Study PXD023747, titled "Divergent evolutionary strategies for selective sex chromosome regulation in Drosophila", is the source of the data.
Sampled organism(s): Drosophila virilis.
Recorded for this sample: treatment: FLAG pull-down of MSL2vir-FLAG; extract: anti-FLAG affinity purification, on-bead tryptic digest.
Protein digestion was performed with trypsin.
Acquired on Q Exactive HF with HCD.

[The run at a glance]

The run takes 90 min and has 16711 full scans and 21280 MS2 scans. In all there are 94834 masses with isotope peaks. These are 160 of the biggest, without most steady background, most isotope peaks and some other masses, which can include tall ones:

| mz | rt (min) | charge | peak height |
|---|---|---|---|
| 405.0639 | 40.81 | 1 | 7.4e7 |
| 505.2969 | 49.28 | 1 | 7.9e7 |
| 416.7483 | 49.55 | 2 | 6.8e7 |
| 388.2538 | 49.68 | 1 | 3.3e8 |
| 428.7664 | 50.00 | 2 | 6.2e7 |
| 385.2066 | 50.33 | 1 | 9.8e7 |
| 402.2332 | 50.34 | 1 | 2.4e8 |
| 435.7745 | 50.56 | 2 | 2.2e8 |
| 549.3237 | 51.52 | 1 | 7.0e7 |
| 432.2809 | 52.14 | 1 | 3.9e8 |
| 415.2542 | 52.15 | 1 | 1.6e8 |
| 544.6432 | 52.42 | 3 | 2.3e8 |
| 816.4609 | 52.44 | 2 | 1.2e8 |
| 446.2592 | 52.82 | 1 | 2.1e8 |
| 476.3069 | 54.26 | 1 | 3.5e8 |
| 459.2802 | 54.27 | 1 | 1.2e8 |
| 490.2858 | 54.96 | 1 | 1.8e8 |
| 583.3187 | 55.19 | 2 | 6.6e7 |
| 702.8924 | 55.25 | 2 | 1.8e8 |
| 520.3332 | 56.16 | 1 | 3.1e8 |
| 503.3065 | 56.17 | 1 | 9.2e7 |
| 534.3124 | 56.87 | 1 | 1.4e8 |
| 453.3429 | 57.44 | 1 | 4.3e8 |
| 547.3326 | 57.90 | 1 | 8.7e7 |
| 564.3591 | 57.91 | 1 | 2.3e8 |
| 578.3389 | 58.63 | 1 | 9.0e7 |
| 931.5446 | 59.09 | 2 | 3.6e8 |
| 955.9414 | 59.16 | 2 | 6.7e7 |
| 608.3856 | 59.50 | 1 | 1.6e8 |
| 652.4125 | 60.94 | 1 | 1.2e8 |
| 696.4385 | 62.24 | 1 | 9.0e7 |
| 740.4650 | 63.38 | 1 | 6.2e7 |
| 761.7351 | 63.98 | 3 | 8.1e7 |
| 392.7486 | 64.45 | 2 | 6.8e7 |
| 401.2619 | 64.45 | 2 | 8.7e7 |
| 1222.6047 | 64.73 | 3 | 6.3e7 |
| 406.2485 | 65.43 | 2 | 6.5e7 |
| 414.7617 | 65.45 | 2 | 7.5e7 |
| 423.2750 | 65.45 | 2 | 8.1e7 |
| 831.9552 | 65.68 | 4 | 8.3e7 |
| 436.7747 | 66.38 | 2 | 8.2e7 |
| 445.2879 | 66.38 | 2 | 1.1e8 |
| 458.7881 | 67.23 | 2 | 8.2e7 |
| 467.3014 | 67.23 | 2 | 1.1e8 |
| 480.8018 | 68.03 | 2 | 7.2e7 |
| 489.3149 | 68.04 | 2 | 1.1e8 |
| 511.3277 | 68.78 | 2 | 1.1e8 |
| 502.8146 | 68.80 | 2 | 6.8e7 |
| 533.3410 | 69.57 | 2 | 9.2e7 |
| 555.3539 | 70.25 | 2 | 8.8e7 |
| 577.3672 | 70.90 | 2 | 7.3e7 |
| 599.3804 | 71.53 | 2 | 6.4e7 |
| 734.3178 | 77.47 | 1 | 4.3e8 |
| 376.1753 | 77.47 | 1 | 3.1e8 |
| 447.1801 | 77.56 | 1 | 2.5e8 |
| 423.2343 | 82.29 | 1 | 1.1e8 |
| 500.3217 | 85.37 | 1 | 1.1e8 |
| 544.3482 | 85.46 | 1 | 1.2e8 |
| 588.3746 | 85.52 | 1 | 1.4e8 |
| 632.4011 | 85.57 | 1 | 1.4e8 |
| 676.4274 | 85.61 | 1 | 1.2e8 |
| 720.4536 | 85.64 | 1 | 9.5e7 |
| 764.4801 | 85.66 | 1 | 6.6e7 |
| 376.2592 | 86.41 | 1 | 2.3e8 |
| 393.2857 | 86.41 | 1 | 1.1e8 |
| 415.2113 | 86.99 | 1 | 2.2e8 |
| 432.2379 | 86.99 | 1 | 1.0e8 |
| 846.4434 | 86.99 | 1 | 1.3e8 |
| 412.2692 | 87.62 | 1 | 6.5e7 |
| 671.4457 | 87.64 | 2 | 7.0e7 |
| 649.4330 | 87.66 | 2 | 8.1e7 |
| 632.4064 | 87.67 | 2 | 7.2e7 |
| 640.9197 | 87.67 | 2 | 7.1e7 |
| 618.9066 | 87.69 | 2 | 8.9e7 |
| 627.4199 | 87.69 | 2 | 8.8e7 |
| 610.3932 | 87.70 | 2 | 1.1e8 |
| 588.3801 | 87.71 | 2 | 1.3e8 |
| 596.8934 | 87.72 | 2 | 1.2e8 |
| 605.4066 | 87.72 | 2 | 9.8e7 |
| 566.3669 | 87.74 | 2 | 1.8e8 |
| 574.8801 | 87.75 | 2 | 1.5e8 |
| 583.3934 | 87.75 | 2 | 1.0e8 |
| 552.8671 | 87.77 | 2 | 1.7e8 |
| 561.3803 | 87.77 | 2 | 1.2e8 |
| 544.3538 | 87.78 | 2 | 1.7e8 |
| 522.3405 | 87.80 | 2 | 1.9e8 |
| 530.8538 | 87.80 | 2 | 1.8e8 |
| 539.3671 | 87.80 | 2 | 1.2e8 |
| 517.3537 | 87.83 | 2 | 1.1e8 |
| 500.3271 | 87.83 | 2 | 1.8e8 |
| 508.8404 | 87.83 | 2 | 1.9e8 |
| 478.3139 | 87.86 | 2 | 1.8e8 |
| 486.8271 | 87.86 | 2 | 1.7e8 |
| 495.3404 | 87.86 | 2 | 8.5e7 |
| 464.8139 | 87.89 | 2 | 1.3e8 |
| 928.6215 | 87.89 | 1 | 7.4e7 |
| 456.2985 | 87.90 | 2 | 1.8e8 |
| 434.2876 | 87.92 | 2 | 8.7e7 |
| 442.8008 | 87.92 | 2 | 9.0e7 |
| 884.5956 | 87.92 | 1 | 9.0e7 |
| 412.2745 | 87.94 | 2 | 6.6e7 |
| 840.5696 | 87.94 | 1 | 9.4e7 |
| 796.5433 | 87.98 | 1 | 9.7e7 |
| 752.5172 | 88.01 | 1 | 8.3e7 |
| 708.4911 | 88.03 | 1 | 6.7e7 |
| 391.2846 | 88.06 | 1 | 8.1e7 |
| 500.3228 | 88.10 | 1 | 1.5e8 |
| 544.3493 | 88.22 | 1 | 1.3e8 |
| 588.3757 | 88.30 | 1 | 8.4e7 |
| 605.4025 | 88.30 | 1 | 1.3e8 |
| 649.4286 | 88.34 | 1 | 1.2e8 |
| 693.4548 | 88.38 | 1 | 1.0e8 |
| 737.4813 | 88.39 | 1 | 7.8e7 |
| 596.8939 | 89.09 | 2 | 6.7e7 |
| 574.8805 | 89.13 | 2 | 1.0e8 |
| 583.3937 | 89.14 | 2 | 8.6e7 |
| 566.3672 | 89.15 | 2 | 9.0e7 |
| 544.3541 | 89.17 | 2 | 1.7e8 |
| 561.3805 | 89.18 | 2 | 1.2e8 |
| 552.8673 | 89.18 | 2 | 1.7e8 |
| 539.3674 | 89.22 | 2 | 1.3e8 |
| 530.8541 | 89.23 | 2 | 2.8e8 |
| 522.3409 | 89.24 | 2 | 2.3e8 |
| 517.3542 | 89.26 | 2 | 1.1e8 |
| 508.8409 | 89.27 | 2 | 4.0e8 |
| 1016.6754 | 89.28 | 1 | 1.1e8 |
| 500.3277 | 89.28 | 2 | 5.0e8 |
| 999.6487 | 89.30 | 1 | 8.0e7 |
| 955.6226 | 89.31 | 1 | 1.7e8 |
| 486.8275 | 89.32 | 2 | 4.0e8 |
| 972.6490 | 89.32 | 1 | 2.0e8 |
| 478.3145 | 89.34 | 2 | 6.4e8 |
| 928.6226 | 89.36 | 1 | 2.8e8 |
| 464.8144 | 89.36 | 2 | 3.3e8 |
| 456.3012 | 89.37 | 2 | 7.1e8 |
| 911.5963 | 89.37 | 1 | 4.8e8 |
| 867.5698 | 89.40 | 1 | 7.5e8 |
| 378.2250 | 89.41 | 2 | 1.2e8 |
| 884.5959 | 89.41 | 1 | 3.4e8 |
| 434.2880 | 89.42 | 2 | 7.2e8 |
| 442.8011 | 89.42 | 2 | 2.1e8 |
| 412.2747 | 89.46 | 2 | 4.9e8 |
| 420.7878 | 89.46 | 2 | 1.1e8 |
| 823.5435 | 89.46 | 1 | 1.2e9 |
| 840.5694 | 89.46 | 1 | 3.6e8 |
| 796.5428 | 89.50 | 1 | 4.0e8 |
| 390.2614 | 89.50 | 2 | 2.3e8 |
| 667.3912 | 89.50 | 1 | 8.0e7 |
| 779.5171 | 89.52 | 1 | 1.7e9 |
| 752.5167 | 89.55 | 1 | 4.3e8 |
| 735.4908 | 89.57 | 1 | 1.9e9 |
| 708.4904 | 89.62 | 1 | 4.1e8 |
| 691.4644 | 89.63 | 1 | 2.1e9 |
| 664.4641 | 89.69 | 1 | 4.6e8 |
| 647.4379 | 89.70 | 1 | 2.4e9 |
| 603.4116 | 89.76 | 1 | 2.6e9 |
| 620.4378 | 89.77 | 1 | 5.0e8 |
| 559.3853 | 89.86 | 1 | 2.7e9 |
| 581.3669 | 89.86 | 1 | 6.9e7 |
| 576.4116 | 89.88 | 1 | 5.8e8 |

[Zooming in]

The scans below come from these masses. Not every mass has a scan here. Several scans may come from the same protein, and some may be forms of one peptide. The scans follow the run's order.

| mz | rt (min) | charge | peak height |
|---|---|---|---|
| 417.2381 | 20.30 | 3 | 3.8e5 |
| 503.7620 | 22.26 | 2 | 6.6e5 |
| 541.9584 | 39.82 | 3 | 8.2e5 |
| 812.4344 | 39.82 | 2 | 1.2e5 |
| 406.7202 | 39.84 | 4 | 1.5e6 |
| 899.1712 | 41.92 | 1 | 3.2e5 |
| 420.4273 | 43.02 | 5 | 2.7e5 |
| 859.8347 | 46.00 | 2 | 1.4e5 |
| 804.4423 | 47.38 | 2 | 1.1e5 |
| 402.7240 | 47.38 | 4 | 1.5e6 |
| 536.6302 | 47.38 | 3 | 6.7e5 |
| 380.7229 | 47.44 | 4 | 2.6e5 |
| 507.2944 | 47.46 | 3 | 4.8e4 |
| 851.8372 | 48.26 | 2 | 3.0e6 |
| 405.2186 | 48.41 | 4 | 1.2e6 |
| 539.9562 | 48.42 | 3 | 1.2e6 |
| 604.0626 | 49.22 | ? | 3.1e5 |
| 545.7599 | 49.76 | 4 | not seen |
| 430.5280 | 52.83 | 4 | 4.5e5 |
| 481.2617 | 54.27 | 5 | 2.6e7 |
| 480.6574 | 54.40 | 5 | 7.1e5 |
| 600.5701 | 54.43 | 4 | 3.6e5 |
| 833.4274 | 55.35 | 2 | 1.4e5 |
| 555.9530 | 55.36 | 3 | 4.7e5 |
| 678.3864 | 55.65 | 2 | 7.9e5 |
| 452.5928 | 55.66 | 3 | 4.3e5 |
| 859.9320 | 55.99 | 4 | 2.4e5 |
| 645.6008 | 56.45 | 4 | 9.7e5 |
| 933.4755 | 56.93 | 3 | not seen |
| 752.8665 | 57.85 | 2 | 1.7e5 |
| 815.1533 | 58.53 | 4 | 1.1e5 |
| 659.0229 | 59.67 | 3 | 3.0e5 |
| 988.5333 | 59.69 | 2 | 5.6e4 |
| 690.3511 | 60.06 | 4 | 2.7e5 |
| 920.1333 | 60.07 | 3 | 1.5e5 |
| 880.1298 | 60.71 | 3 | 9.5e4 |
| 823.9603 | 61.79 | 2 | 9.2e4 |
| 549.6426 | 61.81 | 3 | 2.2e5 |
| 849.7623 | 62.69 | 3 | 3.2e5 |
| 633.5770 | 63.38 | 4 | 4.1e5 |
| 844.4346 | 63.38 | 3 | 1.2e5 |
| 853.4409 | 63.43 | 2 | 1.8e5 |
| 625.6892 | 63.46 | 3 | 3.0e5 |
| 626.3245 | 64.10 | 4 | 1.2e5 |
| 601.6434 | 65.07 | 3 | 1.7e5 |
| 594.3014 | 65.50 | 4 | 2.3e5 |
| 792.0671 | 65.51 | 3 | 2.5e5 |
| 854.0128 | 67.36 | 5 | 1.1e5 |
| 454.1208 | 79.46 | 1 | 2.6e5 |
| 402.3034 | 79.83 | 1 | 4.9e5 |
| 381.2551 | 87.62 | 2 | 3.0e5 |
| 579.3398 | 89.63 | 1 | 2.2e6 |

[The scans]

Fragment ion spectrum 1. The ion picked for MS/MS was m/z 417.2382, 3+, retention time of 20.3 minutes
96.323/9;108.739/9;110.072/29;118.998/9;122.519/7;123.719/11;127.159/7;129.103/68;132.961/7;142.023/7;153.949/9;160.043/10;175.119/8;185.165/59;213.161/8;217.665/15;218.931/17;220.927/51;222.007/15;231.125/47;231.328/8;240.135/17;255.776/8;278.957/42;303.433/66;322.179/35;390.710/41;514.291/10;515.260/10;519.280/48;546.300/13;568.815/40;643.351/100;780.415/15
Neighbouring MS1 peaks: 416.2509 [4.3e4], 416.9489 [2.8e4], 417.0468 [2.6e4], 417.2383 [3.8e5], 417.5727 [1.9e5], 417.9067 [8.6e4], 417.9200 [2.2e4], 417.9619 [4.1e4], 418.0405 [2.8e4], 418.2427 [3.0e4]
Proposed peptide: LVEKHPEGGRK
Confidence: confident
Source protein: 40S ribosomal protein S19a (Dvir\GJ15624, B4MAP9)
Fragment assignments: 110.072 immonium H; 129.103 y1-18; 185.165 a2; 213.161 b2; 322.179 y6(2+); 390.710 y7(2+); 519.280 y9(2+); 546.300 y5; 568.815 y10(2+); 643.351 y6; 780.415 y7

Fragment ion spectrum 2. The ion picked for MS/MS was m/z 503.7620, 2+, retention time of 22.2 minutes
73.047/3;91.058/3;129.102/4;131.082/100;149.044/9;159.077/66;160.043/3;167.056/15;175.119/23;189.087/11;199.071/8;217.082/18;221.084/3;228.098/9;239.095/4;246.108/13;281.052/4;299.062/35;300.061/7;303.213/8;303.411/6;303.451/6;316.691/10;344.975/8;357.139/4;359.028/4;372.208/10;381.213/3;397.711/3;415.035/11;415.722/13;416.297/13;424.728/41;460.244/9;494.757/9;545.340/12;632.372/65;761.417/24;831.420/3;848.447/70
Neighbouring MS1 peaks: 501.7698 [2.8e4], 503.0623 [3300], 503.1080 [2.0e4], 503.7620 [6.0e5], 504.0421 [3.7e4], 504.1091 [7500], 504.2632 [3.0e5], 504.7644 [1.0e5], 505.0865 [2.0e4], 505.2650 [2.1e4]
Proposed peptide: ASSLTIDSGR
Confidence: tentative
Source protein: Uncharacterized protein, isoform A (Dvir\GJ19847, B4MEZ9), if the peptide is right
Fragment assignments: 131.082 a2; 159.077 b2; 175.119 y1; 228.098 b3-18; 246.108 b3; 372.208 y7-18(2+); 381.213 y7(2+); 415.722 y8-18(2+); 424.728 y8(2+); 460.244 b5; 494.757 precursor-18(2+); 761.417 y7; 831.420 y8-17; 848.447 y8

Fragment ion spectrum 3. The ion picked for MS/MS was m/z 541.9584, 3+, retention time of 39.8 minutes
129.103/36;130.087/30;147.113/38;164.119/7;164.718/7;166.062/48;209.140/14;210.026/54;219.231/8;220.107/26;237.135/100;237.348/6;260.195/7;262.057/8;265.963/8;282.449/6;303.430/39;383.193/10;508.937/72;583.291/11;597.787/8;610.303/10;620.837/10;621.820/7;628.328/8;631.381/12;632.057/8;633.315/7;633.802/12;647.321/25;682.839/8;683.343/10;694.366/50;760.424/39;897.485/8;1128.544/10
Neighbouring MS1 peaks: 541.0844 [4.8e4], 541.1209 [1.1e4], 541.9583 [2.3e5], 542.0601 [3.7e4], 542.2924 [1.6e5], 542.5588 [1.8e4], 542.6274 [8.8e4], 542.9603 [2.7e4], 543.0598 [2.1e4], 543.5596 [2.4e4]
Proposed peptide: VHFKNTHETAQAIK
Confidence: confident
Source protein: Large ribosomal subunit protein uL22 (Dvir\GJ16610, B4M6M3)
Fragment assignments: 129.103 y1-18; 130.087 y1-17; 147.113 y1; 209.140 a2; 237.135 b2; 260.195 y2; 508.937 y13(3+); 583.291 b10(2+); 620.837 y11(2+); 631.381 y6; 647.321 b11(2+); 682.839 b12(2+); 683.343 b12(2+)+i; 694.366 y12(2+); 760.424 y7; 897.485 y8

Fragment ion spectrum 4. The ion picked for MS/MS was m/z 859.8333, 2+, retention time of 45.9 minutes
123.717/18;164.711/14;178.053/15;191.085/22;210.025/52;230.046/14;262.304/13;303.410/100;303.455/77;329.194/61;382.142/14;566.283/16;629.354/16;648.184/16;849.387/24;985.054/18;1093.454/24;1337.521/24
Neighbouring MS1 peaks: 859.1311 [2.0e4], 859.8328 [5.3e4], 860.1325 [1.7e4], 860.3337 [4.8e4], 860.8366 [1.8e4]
Proposed peptide: M[Oxidation]AYDEDEGGYQDGPR
Confidence: fairly confident
Source protein: Uncharacterized protein (Dvir\GJ10422, B4M6B5)
Fragment assignments: 191.085 a2; 329.194 y3; 382.142 b3; 849.387 y8; 1093.454 y10; 1337.521 y12

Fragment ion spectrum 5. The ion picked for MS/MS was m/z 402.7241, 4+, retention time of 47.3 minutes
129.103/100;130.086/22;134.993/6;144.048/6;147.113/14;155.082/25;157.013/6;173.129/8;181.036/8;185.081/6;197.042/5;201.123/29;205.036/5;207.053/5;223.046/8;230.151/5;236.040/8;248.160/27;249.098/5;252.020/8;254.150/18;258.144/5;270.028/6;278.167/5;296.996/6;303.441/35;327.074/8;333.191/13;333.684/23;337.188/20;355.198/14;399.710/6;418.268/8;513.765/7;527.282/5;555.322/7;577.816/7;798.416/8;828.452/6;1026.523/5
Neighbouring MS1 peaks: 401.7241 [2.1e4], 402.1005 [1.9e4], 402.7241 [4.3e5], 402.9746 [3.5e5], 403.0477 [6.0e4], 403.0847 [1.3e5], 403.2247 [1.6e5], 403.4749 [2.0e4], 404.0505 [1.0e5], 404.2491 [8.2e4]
Proposed peptide: PGVTVKDIDQHAVTK
Confidence: confident
Source protein: 40S ribosomal protein S19a (Dvir\GJ15624, B4MAP9)
Fragment assignments: 129.103 y1-18; 130.086 y1-17; 147.113 y1; 155.082 b2; 201.123 y4-17(2+); 230.151 y2-18; 248.160 y2; 254.150 b3; 258.144 int GVT; 278.167 y5(2+); 333.191 y6-18(2+); 333.684 y6-17(2+); 337.188 b4-18; 355.198 b4; 399.710 y7(2+); 418.268 y4; 513.765 y9(2+); 527.282 b10(2+); 555.322 y5; 577.816 y10(2+); 798.416 y7; 1026.523 y9

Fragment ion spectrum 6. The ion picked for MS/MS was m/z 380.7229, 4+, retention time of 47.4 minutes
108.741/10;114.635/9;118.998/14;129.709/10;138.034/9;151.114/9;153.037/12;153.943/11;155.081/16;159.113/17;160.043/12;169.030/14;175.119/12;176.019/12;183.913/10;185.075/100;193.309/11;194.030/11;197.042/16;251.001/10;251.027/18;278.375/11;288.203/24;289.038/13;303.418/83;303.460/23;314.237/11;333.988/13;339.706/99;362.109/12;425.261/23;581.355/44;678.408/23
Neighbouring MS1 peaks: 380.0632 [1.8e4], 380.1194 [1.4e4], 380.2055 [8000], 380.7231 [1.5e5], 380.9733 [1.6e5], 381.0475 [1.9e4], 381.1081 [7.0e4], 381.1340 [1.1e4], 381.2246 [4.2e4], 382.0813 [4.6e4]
Proposed peptide: KRELESVPGVHLR
Confidence: fairly confident
Source protein: Exonuclease domain-containing protein (Dvir\GJ13378, B4LIB4)
Fragment assignments: 175.119 y1; 288.203 y2; 339.706 y6(2+); 425.261 y3; 581.355 y5; 678.408 y6

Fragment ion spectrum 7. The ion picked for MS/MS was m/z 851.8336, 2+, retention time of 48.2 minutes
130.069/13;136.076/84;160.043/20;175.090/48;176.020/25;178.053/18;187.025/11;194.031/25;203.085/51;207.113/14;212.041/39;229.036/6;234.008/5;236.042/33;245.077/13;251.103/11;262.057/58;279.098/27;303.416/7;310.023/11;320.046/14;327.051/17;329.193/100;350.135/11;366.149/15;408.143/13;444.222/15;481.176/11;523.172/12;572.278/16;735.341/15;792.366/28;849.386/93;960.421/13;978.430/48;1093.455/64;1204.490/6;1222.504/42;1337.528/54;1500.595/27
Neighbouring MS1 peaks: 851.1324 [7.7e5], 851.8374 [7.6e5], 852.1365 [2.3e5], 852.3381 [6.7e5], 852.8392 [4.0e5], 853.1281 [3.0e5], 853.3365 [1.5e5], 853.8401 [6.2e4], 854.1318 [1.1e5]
Relative to scan 4, this peptide measures about 16.00 Da lighter. Shared peaks include that scan's y3, y8, y10 and y12. Shifted by that mass: that scan's b3 to 366.149.
Proposed peptide: MAYDEDEGGYQDGPR
Confidence: confident
Source protein: Uncharacterized protein (Dvir\GJ10422, B4M6B5)
Fragment assignments: 136.076 immonium Y; 175.090 a2; 203.085 b2; 245.077 int DE; 251.103 int YD-28; 279.098 int YD; 329.193 y3; 350.135 int AYD; 366.149 b3; 408.143 int YDE; 444.222 y4; 481.176 b4; 523.172 int YDED; 572.278 y5; 735.341 y6; 792.366 y7; 849.386 y8; 960.421 y9-18; 978.430 y9; 1093.455 y10; 1204.490 y11-18; 1222.504 y11; 1337.528 y12; 1500.595 y13

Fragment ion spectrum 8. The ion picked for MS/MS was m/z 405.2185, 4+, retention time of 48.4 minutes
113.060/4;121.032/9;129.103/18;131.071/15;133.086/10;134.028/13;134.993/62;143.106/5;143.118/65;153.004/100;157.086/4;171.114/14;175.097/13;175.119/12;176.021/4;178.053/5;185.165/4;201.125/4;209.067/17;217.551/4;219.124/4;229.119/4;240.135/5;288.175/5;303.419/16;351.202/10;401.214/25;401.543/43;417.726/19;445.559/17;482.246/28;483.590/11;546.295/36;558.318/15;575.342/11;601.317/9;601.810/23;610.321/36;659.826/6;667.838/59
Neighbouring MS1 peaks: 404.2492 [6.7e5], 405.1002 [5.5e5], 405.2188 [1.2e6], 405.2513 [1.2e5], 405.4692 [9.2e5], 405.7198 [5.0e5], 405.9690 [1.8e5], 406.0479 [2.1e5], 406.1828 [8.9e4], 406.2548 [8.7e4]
Proposed peptide: AVIDQKEC[Carbamidomethyl]VPFRR
Confidence: confident
Source protein: Large ribosomal subunit protein uL22 (Dvir\GJ16610, B4M6M3)
Fragment assignments: 143.118 a2; 171.114 b2; 175.119 y1; 201.125 int ID-28; 229.119 int ID; 288.175 y4(2+); 417.726 y6(2+); 445.559 y10(3+); 482.246 y7(2+); 546.295 y8(2+); 558.318 y4-17; 575.342 y4; 601.317 y9-18(2+); 601.810 y9-17(2+); 610.321 y9(2+); 667.838 y10(2+)

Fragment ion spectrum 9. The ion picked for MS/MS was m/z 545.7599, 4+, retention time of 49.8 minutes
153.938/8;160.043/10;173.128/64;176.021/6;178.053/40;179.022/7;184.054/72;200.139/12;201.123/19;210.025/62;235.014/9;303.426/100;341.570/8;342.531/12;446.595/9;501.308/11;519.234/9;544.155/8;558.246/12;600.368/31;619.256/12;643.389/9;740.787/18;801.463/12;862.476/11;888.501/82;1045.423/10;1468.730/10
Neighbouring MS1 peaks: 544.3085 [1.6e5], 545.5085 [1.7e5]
Proposed peptide: SKTLAVVNEMC[Carbamidomethyl]EMKHC[Carbamidomethyl]NK picked at isotope +1
Confidence: fairly confident
Source protein: Ribosome biogenesis protein BRX1 homolog (Dvir\GJ12560, B4LBQ6)
Fragment assignments: 501.308 b5; 558.246 y4; 600.368 b6; 619.256 y9(2+); 740.787 y11(2+)

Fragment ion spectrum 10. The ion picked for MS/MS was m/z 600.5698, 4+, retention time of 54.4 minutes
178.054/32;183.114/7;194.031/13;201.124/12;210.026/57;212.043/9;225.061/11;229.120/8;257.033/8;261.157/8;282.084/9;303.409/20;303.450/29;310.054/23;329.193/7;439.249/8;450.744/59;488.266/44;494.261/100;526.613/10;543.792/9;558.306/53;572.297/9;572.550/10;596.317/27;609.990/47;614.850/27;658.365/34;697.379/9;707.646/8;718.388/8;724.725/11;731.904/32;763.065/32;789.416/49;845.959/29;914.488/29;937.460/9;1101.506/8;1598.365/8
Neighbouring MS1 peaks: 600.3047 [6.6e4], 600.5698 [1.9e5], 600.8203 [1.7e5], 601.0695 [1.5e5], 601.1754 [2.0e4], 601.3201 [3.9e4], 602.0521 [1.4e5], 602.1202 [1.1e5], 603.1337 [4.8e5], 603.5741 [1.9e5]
Proposed peptide: LDSQKHIDFSLKSPFGGGRPGR
Confidence: confident
Source protein: Small ribosomal subunit protein uS4 (Dvir\GJ13353, B4LI64)
Fragment assignments: 201.124 a2; 229.120 b2; 329.193 y3; 439.249 y13(3+); 450.744 y9(2+); 488.266 y14(3+); 494.261 y10(2+); 526.613 y15(3+); 558.306 y11(2+); 572.297 b5; 596.317 precursor-17(4+); 609.990 y17(3+); 614.850 y12(2+); 658.365 y13(2+); 731.904 y14(2+); 789.416 y15(2+); 845.959 y16(2+); 914.488 y17(2+); 937.460 b8

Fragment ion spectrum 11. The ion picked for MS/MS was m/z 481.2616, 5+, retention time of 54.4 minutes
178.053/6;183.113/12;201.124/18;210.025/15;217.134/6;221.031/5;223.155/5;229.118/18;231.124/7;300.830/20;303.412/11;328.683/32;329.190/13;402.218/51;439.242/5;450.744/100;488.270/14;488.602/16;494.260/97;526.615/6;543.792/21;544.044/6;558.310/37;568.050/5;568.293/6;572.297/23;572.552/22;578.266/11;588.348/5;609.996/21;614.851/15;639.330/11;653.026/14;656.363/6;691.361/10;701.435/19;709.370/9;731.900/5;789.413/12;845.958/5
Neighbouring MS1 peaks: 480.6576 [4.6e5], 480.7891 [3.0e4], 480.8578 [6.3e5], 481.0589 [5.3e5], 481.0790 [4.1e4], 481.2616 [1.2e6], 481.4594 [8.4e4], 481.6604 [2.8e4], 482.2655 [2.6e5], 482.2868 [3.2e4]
Proposed peptide: LDSQKHIDFSLKSPFGGGRPGR picked at isotope +3
Confidence: confident
Source protein: Small ribosomal subunit protein uS4 (Dvir\GJ13353, B4LI64)
Fragment assignments: 201.124 a2; 229.118 b2; 300.830 y9(3+); 328.683 y7(2+); 329.190 y3; 402.218 y8(2+); 439.242 y13(3+); 450.744 y9(2+); 488.270 y14(3+); 488.602 y14(3+)+i; 494.260 y10(2+); 526.615 y15(3+); 558.310 y11(2+); 572.297 b5; 609.996 y17(3+); 614.851 y12(2+); 639.330 y7-17; 656.363 y7; 691.361 b6-18; 709.370 b6; 731.900 y14(2+); 789.413 y15(2+); 845.958 y16(2+)

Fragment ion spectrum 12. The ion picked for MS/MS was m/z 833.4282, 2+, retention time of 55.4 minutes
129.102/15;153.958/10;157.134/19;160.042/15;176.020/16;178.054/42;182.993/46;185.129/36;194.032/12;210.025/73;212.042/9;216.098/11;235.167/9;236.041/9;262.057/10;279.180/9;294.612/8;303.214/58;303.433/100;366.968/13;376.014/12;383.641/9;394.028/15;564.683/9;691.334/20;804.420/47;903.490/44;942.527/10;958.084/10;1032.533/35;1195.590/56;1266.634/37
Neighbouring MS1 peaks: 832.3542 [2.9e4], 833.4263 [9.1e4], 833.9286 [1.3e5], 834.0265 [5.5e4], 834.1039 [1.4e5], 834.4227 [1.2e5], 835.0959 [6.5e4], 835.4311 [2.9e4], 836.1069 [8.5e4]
Proposed peptide: AISQAYEVLSDADKR
Confidence: confident
Source protein: Uncharacterized protein (Dvir\GJ10422, B4M6B5)
Fragment assignments: 157.134 a2; 185.129 b2; 216.098 int SQ; 303.214 y2; 691.334 y6; 804.420 y7; 903.490 y8; 1032.533 y9; 1195.590 y10; 1266.634 y11

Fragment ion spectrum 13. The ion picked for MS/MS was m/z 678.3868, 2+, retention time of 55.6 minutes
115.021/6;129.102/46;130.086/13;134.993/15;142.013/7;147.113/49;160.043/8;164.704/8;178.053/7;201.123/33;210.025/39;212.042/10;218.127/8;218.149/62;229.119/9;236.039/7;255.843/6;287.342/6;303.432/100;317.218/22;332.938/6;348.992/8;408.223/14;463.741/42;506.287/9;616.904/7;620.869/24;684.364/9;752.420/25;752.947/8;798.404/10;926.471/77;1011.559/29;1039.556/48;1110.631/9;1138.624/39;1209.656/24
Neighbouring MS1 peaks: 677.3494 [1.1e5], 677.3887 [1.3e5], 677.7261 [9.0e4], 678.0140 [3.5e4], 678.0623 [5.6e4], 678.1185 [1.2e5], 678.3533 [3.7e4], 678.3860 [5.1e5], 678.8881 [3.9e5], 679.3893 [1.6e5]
Proposed peptide: DLDRIANQIVAK
Confidence: confident
Source protein: 40S ribosomal protein S19a (Dvir\GJ15624, B4MAP9)
Fragment assignments: 129.102 y1-18; 130.086 y1-17; 147.113 y1; 201.123 a2; 218.149 y2; 229.119 b2; 317.218 y3; 463.741 b8(2+); 620.869 y11(2+); 684.364 b6; 798.404 b7; 926.471 b8; 1011.559 a9; 1039.556 b9; 1110.631 y10-17; 1138.624 b10; 1209.656 b11

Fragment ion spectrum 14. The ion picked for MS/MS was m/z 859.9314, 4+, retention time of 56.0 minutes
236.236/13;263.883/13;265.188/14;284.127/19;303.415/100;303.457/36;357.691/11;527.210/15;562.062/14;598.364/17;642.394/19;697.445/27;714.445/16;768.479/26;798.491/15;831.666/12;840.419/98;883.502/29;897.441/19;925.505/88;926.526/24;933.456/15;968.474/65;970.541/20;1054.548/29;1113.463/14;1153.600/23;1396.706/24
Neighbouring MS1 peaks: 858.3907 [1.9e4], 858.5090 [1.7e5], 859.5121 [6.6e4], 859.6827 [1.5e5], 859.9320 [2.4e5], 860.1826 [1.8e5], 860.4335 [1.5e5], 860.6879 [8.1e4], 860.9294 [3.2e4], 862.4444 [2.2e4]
Proposed peptide: NRLTIVADSNSDTIAANPADGGEVEPGEPEIKR picked at isotope +1
Confidence: fairly confident
Source protein: Exonuclease domain-containing protein (Dvir\GJ13378, B4LIB4)
Fragment assignments: 284.127 int PAD; 527.210 int PADGGE; 598.364 b5; 642.394 y5; 697.445 b6; 768.479 b7; 840.419 y16(2+); 883.502 b8; 897.441 y17(2+); 925.505 y8; 968.474 y19(2+); 970.541 b9; 1054.548 y9; 1153.600 y10; 1396.706 y13

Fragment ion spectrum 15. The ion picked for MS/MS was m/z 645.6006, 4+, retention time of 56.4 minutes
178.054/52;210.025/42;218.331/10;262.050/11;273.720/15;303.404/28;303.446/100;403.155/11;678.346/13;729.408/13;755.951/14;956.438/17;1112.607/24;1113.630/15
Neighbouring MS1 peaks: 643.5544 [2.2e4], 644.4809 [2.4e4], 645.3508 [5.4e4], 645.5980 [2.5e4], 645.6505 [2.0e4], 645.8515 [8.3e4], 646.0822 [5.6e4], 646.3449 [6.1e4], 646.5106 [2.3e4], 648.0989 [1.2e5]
Proposed peptide: VKETGYYDLLGVKPNATPDELKK picked at isotope +1
Confidence: tentative
Source protein: Uncharacterized protein (Dvir\GJ10422, B4M6B5), if the peptide is right
Fragment assignments: 678.346 b6; 729.408 y6; 956.438 b8; 1112.607 y10

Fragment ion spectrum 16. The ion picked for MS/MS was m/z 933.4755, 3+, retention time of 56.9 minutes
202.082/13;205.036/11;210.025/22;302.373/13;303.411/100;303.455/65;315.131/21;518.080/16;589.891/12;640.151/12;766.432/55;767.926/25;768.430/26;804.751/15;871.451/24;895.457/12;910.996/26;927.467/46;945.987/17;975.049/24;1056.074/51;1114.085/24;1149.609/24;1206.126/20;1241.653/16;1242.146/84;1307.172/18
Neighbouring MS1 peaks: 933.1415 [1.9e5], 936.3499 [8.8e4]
Proposed peptide: NAEANADYKGLDADRLVVDHIQVNR picked at isotope +2
Confidence: tentative
Source protein: Large ribosomal subunit protein uL22 (Dvir\GJ16610, B4M6M3), if the peptide is right
Fragment assignments: 315.131 b3; 766.432 y6; 767.926 y13(2+); 768.430 y13(2+)+i; 1056.074 y18(2+); 1206.126 y21(2+); 1241.653 y22(2+); 1242.146 y22(2+)+i

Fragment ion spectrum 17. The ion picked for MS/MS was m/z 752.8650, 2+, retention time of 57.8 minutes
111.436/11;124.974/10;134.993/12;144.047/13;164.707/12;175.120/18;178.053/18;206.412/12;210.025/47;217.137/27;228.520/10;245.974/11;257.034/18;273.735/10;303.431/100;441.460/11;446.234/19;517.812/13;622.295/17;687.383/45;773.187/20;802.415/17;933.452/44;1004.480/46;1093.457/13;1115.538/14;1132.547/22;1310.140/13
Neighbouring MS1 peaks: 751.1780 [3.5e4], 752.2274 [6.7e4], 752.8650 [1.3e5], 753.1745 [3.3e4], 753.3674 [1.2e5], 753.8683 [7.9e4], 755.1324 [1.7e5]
Proposed peptide: MLQQAMDQLAAER
Confidence: confident
Source protein: Uncharacterized protein (Dvir\GJ18644, B4M2J3)
Fragment assignments: 175.120 y1; 217.137 a2; 446.234 y4; 622.295 y11-17(2+); 687.383 y6; 802.415 y7; 933.452 y8; 1004.480 y9; 1132.547 y10

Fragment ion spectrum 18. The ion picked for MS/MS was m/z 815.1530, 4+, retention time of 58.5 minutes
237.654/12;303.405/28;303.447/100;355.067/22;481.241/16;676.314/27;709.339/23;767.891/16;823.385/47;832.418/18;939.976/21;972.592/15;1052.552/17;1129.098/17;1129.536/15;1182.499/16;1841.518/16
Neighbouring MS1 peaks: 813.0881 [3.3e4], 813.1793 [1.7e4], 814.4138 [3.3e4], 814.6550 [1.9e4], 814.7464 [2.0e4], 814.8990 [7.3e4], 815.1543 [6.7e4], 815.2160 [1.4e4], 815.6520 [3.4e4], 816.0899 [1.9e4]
Proposed peptide: IRETKEVYEGEVTELTPVETENPMGGYGK picked at isotope +2
Confidence: tentative
Source protein: RuvB-like helicase (Dvir\GJ23553, B4LWC5), if the peptide is right
Fragment assignments: 481.241 y5; 709.339 y7; 767.891 b13(2+); 823.385 y8; 832.418 b14(2+); 1182.499 y11

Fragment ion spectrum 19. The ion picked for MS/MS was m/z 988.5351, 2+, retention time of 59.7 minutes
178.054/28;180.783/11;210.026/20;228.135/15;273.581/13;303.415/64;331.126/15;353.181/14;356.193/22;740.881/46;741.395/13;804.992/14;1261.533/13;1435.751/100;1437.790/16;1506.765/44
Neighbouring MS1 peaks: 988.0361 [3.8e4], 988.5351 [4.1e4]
Proposed peptide: VQQIAPGIVQHIEQVC[Carbamidomethyl]R picked at isotope +1
Confidence: fairly confident
Source protein: Uncharacterized protein (Dvir\GJ10422, B4M6B5)
Fragment assignments: 228.135 b2; 356.193 b3; 1435.751 y12; 1506.765 y13

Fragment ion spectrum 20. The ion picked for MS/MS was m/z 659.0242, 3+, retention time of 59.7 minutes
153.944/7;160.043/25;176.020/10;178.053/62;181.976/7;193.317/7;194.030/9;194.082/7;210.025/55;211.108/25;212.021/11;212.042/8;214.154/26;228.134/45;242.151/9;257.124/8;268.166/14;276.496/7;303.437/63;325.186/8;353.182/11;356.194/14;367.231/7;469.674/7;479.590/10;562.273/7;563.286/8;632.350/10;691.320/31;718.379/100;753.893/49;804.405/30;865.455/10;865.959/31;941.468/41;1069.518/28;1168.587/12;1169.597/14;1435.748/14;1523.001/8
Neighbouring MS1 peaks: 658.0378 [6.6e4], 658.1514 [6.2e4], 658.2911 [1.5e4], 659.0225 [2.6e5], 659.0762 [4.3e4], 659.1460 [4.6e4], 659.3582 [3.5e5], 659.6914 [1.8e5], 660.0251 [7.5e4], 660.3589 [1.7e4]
Proposed peptide: VQQIAPGIVQHIEQVC[Carbamidomethyl]R
Confidence: confident
Source protein: Uncharacterized protein (Dvir\GJ10422, B4M6B5)
Fragment assignments: 211.108 b2-17; 214.154 int QI-28; 228.134 b2; 242.151 int QI; 257.124 int QQ; 268.166 int PGI; 356.194 b3; 367.231 int PGIV; 562.273 y4; 632.350 int PGIVQH; 691.320 y5; 718.379 y12(2+); 753.893 y13(2+); 804.405 y6; 865.455 y15-18(2+); 865.959 y15-17(2+); 941.468 y7; 1069.518 y8; 1168.587 y9; 1169.597 y9+i; 1435.748 y12

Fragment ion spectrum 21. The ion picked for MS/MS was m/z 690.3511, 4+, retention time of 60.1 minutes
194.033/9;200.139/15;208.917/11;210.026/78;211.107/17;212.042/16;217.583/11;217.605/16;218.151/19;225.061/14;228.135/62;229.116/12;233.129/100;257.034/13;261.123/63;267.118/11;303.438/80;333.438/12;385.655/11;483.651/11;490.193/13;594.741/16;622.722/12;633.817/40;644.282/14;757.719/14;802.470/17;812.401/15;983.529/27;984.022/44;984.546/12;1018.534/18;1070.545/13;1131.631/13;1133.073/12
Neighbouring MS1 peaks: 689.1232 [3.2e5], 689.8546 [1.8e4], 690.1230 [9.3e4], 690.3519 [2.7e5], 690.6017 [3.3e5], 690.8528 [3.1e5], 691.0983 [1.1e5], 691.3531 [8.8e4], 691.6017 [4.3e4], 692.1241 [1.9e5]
Proposed peptide: INPYMSSPC[Carbamidomethyl]HVEVILSEKEEVVAK
Confidence: fairly confident
Source protein: Large ribosomal subunit protein uL22 (Dvir\GJ16610, B4M6M3)
Fragment assignments: 200.139 a2; 211.107 b2-17; 218.151 y2; 228.135 b2; 757.719 y20(3+); 802.470 y7; 983.529 y17(2+); 984.022 y17(2+)+i; 1131.631 y10

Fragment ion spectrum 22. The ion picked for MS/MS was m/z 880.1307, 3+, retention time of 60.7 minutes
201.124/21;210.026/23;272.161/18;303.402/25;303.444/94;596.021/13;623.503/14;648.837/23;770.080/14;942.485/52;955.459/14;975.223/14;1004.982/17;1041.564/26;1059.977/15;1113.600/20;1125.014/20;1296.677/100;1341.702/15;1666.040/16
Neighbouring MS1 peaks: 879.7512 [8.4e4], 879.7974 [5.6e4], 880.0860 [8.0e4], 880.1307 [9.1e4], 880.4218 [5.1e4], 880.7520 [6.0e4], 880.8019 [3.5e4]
Proposed peptide: TLDDRDLLVATQPGEVIRHEMTK picked at isotope +1
Confidence: tentative
Source protein: Uncharacterized protein (Dvir\GJ10422, B4M6B5), if the peptide is right
Fragment assignments: 272.161 int VAT; 648.837 y11(2+); 770.080 y20(3+); 942.485 b8; 1041.564 b9; 1296.677 y11; 1341.702 b12

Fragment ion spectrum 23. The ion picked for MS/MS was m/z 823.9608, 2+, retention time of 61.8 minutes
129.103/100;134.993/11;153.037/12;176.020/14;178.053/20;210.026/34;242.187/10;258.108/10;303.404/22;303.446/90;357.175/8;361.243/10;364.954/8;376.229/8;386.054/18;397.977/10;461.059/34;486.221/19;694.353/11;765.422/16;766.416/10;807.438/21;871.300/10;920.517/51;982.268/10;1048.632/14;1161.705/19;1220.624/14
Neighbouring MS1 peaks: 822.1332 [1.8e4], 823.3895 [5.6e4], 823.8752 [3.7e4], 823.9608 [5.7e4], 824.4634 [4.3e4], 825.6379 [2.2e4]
Proposed peptide: LDQELKIIGEYGLR
Confidence: fairly confident
Source protein: Small ribosomal subunit protein uS4 (Dvir\GJ13353, B4LI64)
Fragment assignments: 357.175 b3; 486.221 b4; 694.353 y6; 807.438 y7; 920.517 y8; 1048.632 y9; 1161.705 y10

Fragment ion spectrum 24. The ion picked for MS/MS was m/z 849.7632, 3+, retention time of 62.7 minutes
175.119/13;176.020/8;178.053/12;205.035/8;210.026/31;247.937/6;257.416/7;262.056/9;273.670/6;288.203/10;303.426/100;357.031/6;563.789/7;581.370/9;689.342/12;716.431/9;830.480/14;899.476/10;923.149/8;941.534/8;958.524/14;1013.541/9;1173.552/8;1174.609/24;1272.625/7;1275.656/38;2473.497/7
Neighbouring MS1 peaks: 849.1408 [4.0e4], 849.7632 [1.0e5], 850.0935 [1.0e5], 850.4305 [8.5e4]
Proposed peptide: AVYAHFPINC[Carbamidomethyl]VTSEQNSVIEIR
Confidence: fairly confident
Source protein: Large ribosomal subunit protein uL6 (Dvir\GJ13905, B4LV40)
Fragment assignments: 175.119 y1; 288.203 y2; 689.342 b6; 716.431 y6; 830.480 y7; 899.476 b8; 958.524 y8; 1173.552 b10; 1174.609 y10; 1272.625 b11; 1275.656 y11

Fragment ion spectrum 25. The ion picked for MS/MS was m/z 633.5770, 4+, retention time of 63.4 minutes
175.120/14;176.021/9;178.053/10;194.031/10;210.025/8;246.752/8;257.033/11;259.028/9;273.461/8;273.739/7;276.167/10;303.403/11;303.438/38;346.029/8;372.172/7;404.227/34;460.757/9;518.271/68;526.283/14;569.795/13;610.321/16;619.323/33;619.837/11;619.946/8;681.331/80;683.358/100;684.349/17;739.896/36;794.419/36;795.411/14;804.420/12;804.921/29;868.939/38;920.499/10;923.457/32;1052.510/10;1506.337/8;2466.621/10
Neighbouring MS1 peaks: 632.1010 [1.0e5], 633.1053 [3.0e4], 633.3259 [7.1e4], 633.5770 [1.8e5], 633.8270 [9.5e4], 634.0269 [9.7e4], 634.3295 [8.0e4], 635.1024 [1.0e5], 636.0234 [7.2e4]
Proposed peptide: RGKDVVHQMSVQLEELYNGATR picked at isotope +1
Confidence: confident
Source protein: Uncharacterized protein (Dvir\GJ10422, B4M6B5)
Fragment assignments: 175.120 y1; 276.167 y2; 404.227 y4; 460.757 b8(2+); 518.271 y5; 526.283 b9(2+); 569.795 b10(2+); 610.321 b11-18(2+); 619.323 b11(2+); 681.331 y6; 683.358 b12(2+); 739.896 b13(2+); 794.419 y7; 795.411 b14-18(2+); 804.420 b14(2+); 804.921 b14(2+)+i; 868.939 b15(2+); 920.499 b8; 923.457 y8; 1052.510 y9

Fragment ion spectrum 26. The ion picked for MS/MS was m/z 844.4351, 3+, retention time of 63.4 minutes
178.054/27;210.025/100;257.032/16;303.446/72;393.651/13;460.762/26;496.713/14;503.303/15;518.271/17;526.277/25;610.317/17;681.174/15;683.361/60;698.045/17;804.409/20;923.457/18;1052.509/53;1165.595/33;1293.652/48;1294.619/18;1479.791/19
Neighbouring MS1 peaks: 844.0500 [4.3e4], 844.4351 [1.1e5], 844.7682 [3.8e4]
Proposed peptide: RGKDVVHQMSVQLEELYNGATR picked at isotope +1
Confidence: fairly confident
Source protein: Uncharacterized protein (Dvir\GJ10422, B4M6B5)
Fragment assignments: 460.762 b8(2+); 518.271 y5; 526.277 b9(2+); 683.361 b12(2+); 923.457 y8; 1052.509 y9; 1165.595 y10; 1293.652 y11

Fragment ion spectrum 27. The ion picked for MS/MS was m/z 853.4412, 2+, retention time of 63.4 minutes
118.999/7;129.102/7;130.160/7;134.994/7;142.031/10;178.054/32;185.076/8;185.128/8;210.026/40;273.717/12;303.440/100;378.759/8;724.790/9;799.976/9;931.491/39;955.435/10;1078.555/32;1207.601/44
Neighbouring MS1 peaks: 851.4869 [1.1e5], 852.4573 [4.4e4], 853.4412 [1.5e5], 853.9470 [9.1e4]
Proposed peptide: LANSIEFGDEILTQR
Confidence: fairly confident
Source protein: Exonuclease domain-containing protein (Dvir\GJ13378, B4LIB4)
Fragment assignments: 185.128 b2; 931.491 y8; 1078.555 y9; 1207.601 y10

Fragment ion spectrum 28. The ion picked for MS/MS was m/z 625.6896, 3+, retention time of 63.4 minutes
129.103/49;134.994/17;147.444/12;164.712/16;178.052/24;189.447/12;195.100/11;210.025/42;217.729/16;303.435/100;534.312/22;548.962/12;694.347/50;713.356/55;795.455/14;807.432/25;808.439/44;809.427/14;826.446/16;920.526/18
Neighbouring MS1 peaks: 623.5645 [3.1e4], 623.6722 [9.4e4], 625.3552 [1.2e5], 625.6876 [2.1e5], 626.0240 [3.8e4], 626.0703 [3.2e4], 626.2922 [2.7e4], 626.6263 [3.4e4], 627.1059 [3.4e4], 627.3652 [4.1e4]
Proposed peptide: ARLDQELKIIGEYGLR picked at isotope +1
Confidence: fairly confident
Source protein: Small ribosomal subunit protein uS4 (Dvir\GJ13353, B4LI64)
Fragment assignments: 534.312 b9(2+); 694.347 y6; 713.356 b6; 807.432 y7; 808.439 b7-18; 826.446 b7; 920.526 y8

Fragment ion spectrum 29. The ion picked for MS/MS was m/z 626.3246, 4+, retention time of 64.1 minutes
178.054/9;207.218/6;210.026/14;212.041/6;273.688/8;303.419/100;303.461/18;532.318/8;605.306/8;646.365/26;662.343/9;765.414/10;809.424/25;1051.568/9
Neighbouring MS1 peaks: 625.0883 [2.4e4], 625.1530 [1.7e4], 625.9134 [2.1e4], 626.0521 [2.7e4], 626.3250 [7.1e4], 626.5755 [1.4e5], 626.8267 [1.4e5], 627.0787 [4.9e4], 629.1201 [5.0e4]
Proposed peptide: GKDVVHQMSVQLEELYNGATRK
Confidence: tentative
Source protein: Uncharacterized protein (Dvir\GJ10422, B4M6B5), if the peptide is right
Fragment assignments: 532.318 y5; 605.306 b11(2+); 646.365 y6; 809.424 y7; 1051.568 y9

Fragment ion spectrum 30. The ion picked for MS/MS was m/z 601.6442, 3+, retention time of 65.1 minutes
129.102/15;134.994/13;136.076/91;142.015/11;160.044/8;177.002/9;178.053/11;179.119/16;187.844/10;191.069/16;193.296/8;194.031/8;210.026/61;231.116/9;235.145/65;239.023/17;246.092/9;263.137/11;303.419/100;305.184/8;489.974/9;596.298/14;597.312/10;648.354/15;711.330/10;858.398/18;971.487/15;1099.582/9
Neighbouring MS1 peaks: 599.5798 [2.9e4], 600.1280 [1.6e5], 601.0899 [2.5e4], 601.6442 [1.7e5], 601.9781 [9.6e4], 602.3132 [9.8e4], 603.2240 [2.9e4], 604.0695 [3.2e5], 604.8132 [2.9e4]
Proposed peptide: YVMNPVKIFDGSFTGK
Confidence: confident
Source protein: Ribosome biogenesis protein BRX1 homolog (Dvir\GJ12560, B4LBQ6)
Fragment assignments: 129.102 y1-18; 136.076 immonium Y; 231.116 int VM; 235.145 a2; 246.092 int MN; 263.137 b2; 305.184 y3; 596.298 y6; 648.354 y12(2+); 711.330 y7; 858.398 y8; 971.487 y9; 1099.582 y10

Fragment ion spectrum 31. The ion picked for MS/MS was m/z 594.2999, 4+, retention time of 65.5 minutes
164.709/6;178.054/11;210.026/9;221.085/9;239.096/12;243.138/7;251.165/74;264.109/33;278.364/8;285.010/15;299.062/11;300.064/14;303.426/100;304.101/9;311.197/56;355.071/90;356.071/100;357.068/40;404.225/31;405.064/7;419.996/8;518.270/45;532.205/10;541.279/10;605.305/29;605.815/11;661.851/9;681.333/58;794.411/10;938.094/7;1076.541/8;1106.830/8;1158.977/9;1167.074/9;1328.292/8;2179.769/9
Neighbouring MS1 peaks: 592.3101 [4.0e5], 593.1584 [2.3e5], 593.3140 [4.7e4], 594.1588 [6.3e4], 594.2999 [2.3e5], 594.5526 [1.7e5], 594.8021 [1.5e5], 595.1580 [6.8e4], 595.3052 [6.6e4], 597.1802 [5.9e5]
Proposed peptide: GKDVVHQMSVQLEELYNGATR
Confidence: fairly confident
Source protein: Uncharacterized protein (Dvir\GJ10422, B4M6B5)
Fragment assignments: 404.225 y4; 518.270 y5; 541.279 b10(2+); 605.305 b11(2+); 661.851 b12(2+); 681.333 y6; 794.411 y7

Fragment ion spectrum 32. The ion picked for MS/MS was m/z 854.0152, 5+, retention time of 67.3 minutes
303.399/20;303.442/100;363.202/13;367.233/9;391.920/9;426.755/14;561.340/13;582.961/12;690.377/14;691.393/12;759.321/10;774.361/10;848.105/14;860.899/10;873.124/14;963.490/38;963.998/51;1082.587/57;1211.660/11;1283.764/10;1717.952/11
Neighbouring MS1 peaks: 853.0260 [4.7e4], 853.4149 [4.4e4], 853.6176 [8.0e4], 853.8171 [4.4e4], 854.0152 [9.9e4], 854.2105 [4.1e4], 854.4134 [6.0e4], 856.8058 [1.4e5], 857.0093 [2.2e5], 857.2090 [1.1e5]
Proposed peptide: unknown

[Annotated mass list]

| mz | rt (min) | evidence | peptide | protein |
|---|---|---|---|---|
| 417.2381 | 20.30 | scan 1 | LVEKHPEGGRK | 40S ribosomal protein S19a (B4MAP9) |
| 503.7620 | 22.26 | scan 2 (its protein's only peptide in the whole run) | ASSLTIDSGR (only a guess) | Uncharacterized protein, isoform A (B4MEZ9), if the peptide is right (rests on one peptide) |
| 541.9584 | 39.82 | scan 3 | VHFKNTHETAQAIK | Large ribosomal subunit protein uL22 (B4M6M3) |
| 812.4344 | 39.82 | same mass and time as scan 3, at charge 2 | VHFKNTHETAQAIK | Large ribosomal subunit protein uL22 (B4M6M3) |
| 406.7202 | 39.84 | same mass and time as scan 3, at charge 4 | VHFKNTHETAQAIK | Large ribosomal subunit protein uL22 (B4M6M3) |
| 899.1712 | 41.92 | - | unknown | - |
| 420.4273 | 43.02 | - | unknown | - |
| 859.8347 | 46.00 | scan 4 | M[Oxidation]AYDEDEGGYQDGPR | Uncharacterized protein (B4M6B5) |
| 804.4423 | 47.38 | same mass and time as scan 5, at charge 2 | PGVTVKDIDQHAVTK | 40S ribosomal protein S19a (B4MAP9) |
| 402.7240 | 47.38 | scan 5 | PGVTVKDIDQHAVTK | 40S ribosomal protein S19a (B4MAP9) |
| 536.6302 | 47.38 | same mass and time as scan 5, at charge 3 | PGVTVKDIDQHAVTK | 40S ribosomal protein S19a (B4MAP9) |
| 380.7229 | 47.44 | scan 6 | KRELESVPGVHLR | Exonuclease domain-containing protein (B4LIB4) |
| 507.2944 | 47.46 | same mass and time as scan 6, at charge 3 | KRELESVPGVHLR | Exonuclease domain-containing protein (B4LIB4) |
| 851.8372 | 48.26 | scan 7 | MAYDEDEGGYQDGPR | Uncharacterized protein (B4M6B5) |
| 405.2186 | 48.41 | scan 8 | AVIDQKEC[Carbamidomethyl]VPFRR | Large ribosomal subunit protein uL22 (B4M6M3) |
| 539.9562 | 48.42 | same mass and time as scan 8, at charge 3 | AVIDQKEC[Carbamidomethyl]VPFRR | Large ribosomal subunit protein uL22 (B4M6M3) |
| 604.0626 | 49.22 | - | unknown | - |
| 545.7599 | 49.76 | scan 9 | SKTLAVVNEMC[Carbamidomethyl]EMKHC[Carbamidomethyl]NK picked at isotope +1 | Ribosome biogenesis protein BRX1 homolog (B4LBQ6) |
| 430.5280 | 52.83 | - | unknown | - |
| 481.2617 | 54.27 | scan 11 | LDSQKHIDFSLKSPFGGGRPGR picked at isotope +3 | Small ribosomal subunit protein uS4 (B4LI64) |
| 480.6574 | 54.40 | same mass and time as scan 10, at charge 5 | LDSQKHIDFSLKSPFGGGRPGR | Small ribosomal subunit protein uS4 (B4LI64) |
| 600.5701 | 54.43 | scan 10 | LDSQKHIDFSLKSPFGGGRPGR | Small ribosomal subunit protein uS4 (B4LI64) |
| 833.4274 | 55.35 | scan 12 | AISQAYEVLSDADKR | Uncharacterized protein (B4M6B5) |
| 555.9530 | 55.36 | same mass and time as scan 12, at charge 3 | AISQAYEVLSDADKR | Uncharacterized protein (B4M6B5) |
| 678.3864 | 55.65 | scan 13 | DLDRIANQIVAK | 40S ribosomal protein S19a (B4MAP9) |
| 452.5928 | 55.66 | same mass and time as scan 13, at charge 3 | DLDRIANQIVAK | 40S ribosomal protein S19a (B4MAP9) |
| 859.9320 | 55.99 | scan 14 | NRLTIVADSNSDTIAANPADGGEVEPGEPEIKR picked at isotope +1 | Exonuclease domain-containing protein (B4LIB4) |
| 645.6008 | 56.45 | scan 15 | VKETGYYDLLGVKPNATPDELKK picked at isotope +1 (uncertain) | Uncharacterized protein (B4M6B5), if the peptide is right |
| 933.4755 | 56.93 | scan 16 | NAEANADYKGLDADRLVVDHIQVNR picked at isotope +2 (uncertain) | Large ribosomal subunit protein uL22 (B4M6M3), if the peptide is right |
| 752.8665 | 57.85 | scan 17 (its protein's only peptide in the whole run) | MLQQAMDQLAAER | Uncharacterized protein (B4M2J3) (rests on one peptide) |
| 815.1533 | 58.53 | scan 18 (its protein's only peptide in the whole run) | IRETKEVYEGEVTELTPVETENPMGGYGK picked at isotope +2 (uncertain) | RuvB-like helicase (B4LWC5), if the peptide is right (rests on one peptide) |
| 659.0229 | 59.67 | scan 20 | VQQIAPGIVQHIEQVC[Carbamidomethyl]R | Uncharacterized protein (B4M6B5) |
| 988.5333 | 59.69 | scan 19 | VQQIAPGIVQHIEQVC[Carbamidomethyl]R picked at isotope +1 | Uncharacterized protein (B4M6B5) |
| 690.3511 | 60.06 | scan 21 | INPYMSSPC[Carbamidomethyl]HVEVILSEKEEVVAK | Large ribosomal subunit protein uL22 (B4M6M3) |
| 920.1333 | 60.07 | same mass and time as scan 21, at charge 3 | INPYMSSPC[Carbamidomethyl]HVEVILSEKEEVVAK | Large ribosomal subunit protein uL22 (B4M6M3) |
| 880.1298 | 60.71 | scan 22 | TLDDRDLLVATQPGEVIRHEMTK picked at isotope +1 (uncertain) | Uncharacterized protein (B4M6B5), if the peptide is right |
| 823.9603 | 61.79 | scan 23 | LDQELKIIGEYGLR | Small ribosomal subunit protein uS4 (B4LI64) |
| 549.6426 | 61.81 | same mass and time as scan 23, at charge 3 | LDQELKIIGEYGLR | Small ribosomal subunit protein uS4 (B4LI64) |
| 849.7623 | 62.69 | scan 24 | AVYAHFPINC[Carbamidomethyl]VTSEQNSVIEIR | Large ribosomal subunit protein uL6 (B4LV40) |
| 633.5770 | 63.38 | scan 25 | RGKDVVHQMSVQLEELYNGATR picked at isotope +1 | Uncharacterized protein (B4M6B5) |
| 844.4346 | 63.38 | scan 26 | RGKDVVHQMSVQLEELYNGATR picked at isotope +1 | Uncharacterized protein (B4M6B5) |
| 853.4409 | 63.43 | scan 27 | LANSIEFGDEILTQR | Exonuclease domain-containing protein (B4LIB4) |
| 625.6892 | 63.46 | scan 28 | ARLDQELKIIGEYGLR picked at isotope +1 | Small ribosomal subunit protein uS4 (B4LI64) |
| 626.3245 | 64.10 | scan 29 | GKDVVHQMSVQLEELYNGATRK (uncertain) | Uncharacterized protein (B4M6B5), if the peptide is right |
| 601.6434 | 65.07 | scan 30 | YVMNPVKIFDGSFTGK | Ribosome biogenesis protein BRX1 homolog (B4LBQ6) |
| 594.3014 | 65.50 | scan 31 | GKDVVHQMSVQLEELYNGATR | Uncharacterized protein (B4M6B5) |
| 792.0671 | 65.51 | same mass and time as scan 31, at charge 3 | GKDVVHQMSVQLEELYNGATR | Uncharacterized protein (B4M6B5) |
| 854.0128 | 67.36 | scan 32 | unknown | - |
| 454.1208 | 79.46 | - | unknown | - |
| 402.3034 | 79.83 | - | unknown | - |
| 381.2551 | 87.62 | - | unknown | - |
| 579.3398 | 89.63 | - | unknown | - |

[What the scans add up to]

- Scans 1, 5 and 13: 3 peptides of 40S ribosomal protein S19a (Dvir\GJ15624, B4MAP9). These scans cover residues 2-16, 112-122 and 130-141 of its 156 residues.
- Scans 3, 8 and 21: 3 peptides of Large ribosomal subunit protein uL22 (Dvir\GJ16610, B4M6M3). These scans cover residues 24-37, 50-62 and 136-159 of its 186 residues. Scan 16 may belong here too.
- Scans 4, 7, 12, 19, 20, 25, 26 and 31: 5 peptides of Uncharacterized protein (Dvir\GJ10422, B4M6B5). These scans cover residues 47-61, 109-130, 168-184 and 382-396 of its 403 residues. Scans 15, 22 and 29 may belong here too.
- Scans 6, 14 and 27: 3 peptides of Exonuclease domain-containing protein (Dvir\GJ13378, B4LIB4). These scans cover residues 112-144, 179-191 and 555-569 of its 735 residues.
- Scans 9 and 30: 2 peptides of Ribosome biogenesis protein BRX1 homolog (Dvir\GJ12560, B4LBQ6). These scans cover residues 82-99 and 223-238 of its 351 residues.
- Scans 10, 11, 23 and 28: 3 peptides of Small ribosomal subunit protein uS4 (Dvir\GJ13353, B4LI64). These scans cover residues 24-39 and 152-173 of its 195 residues.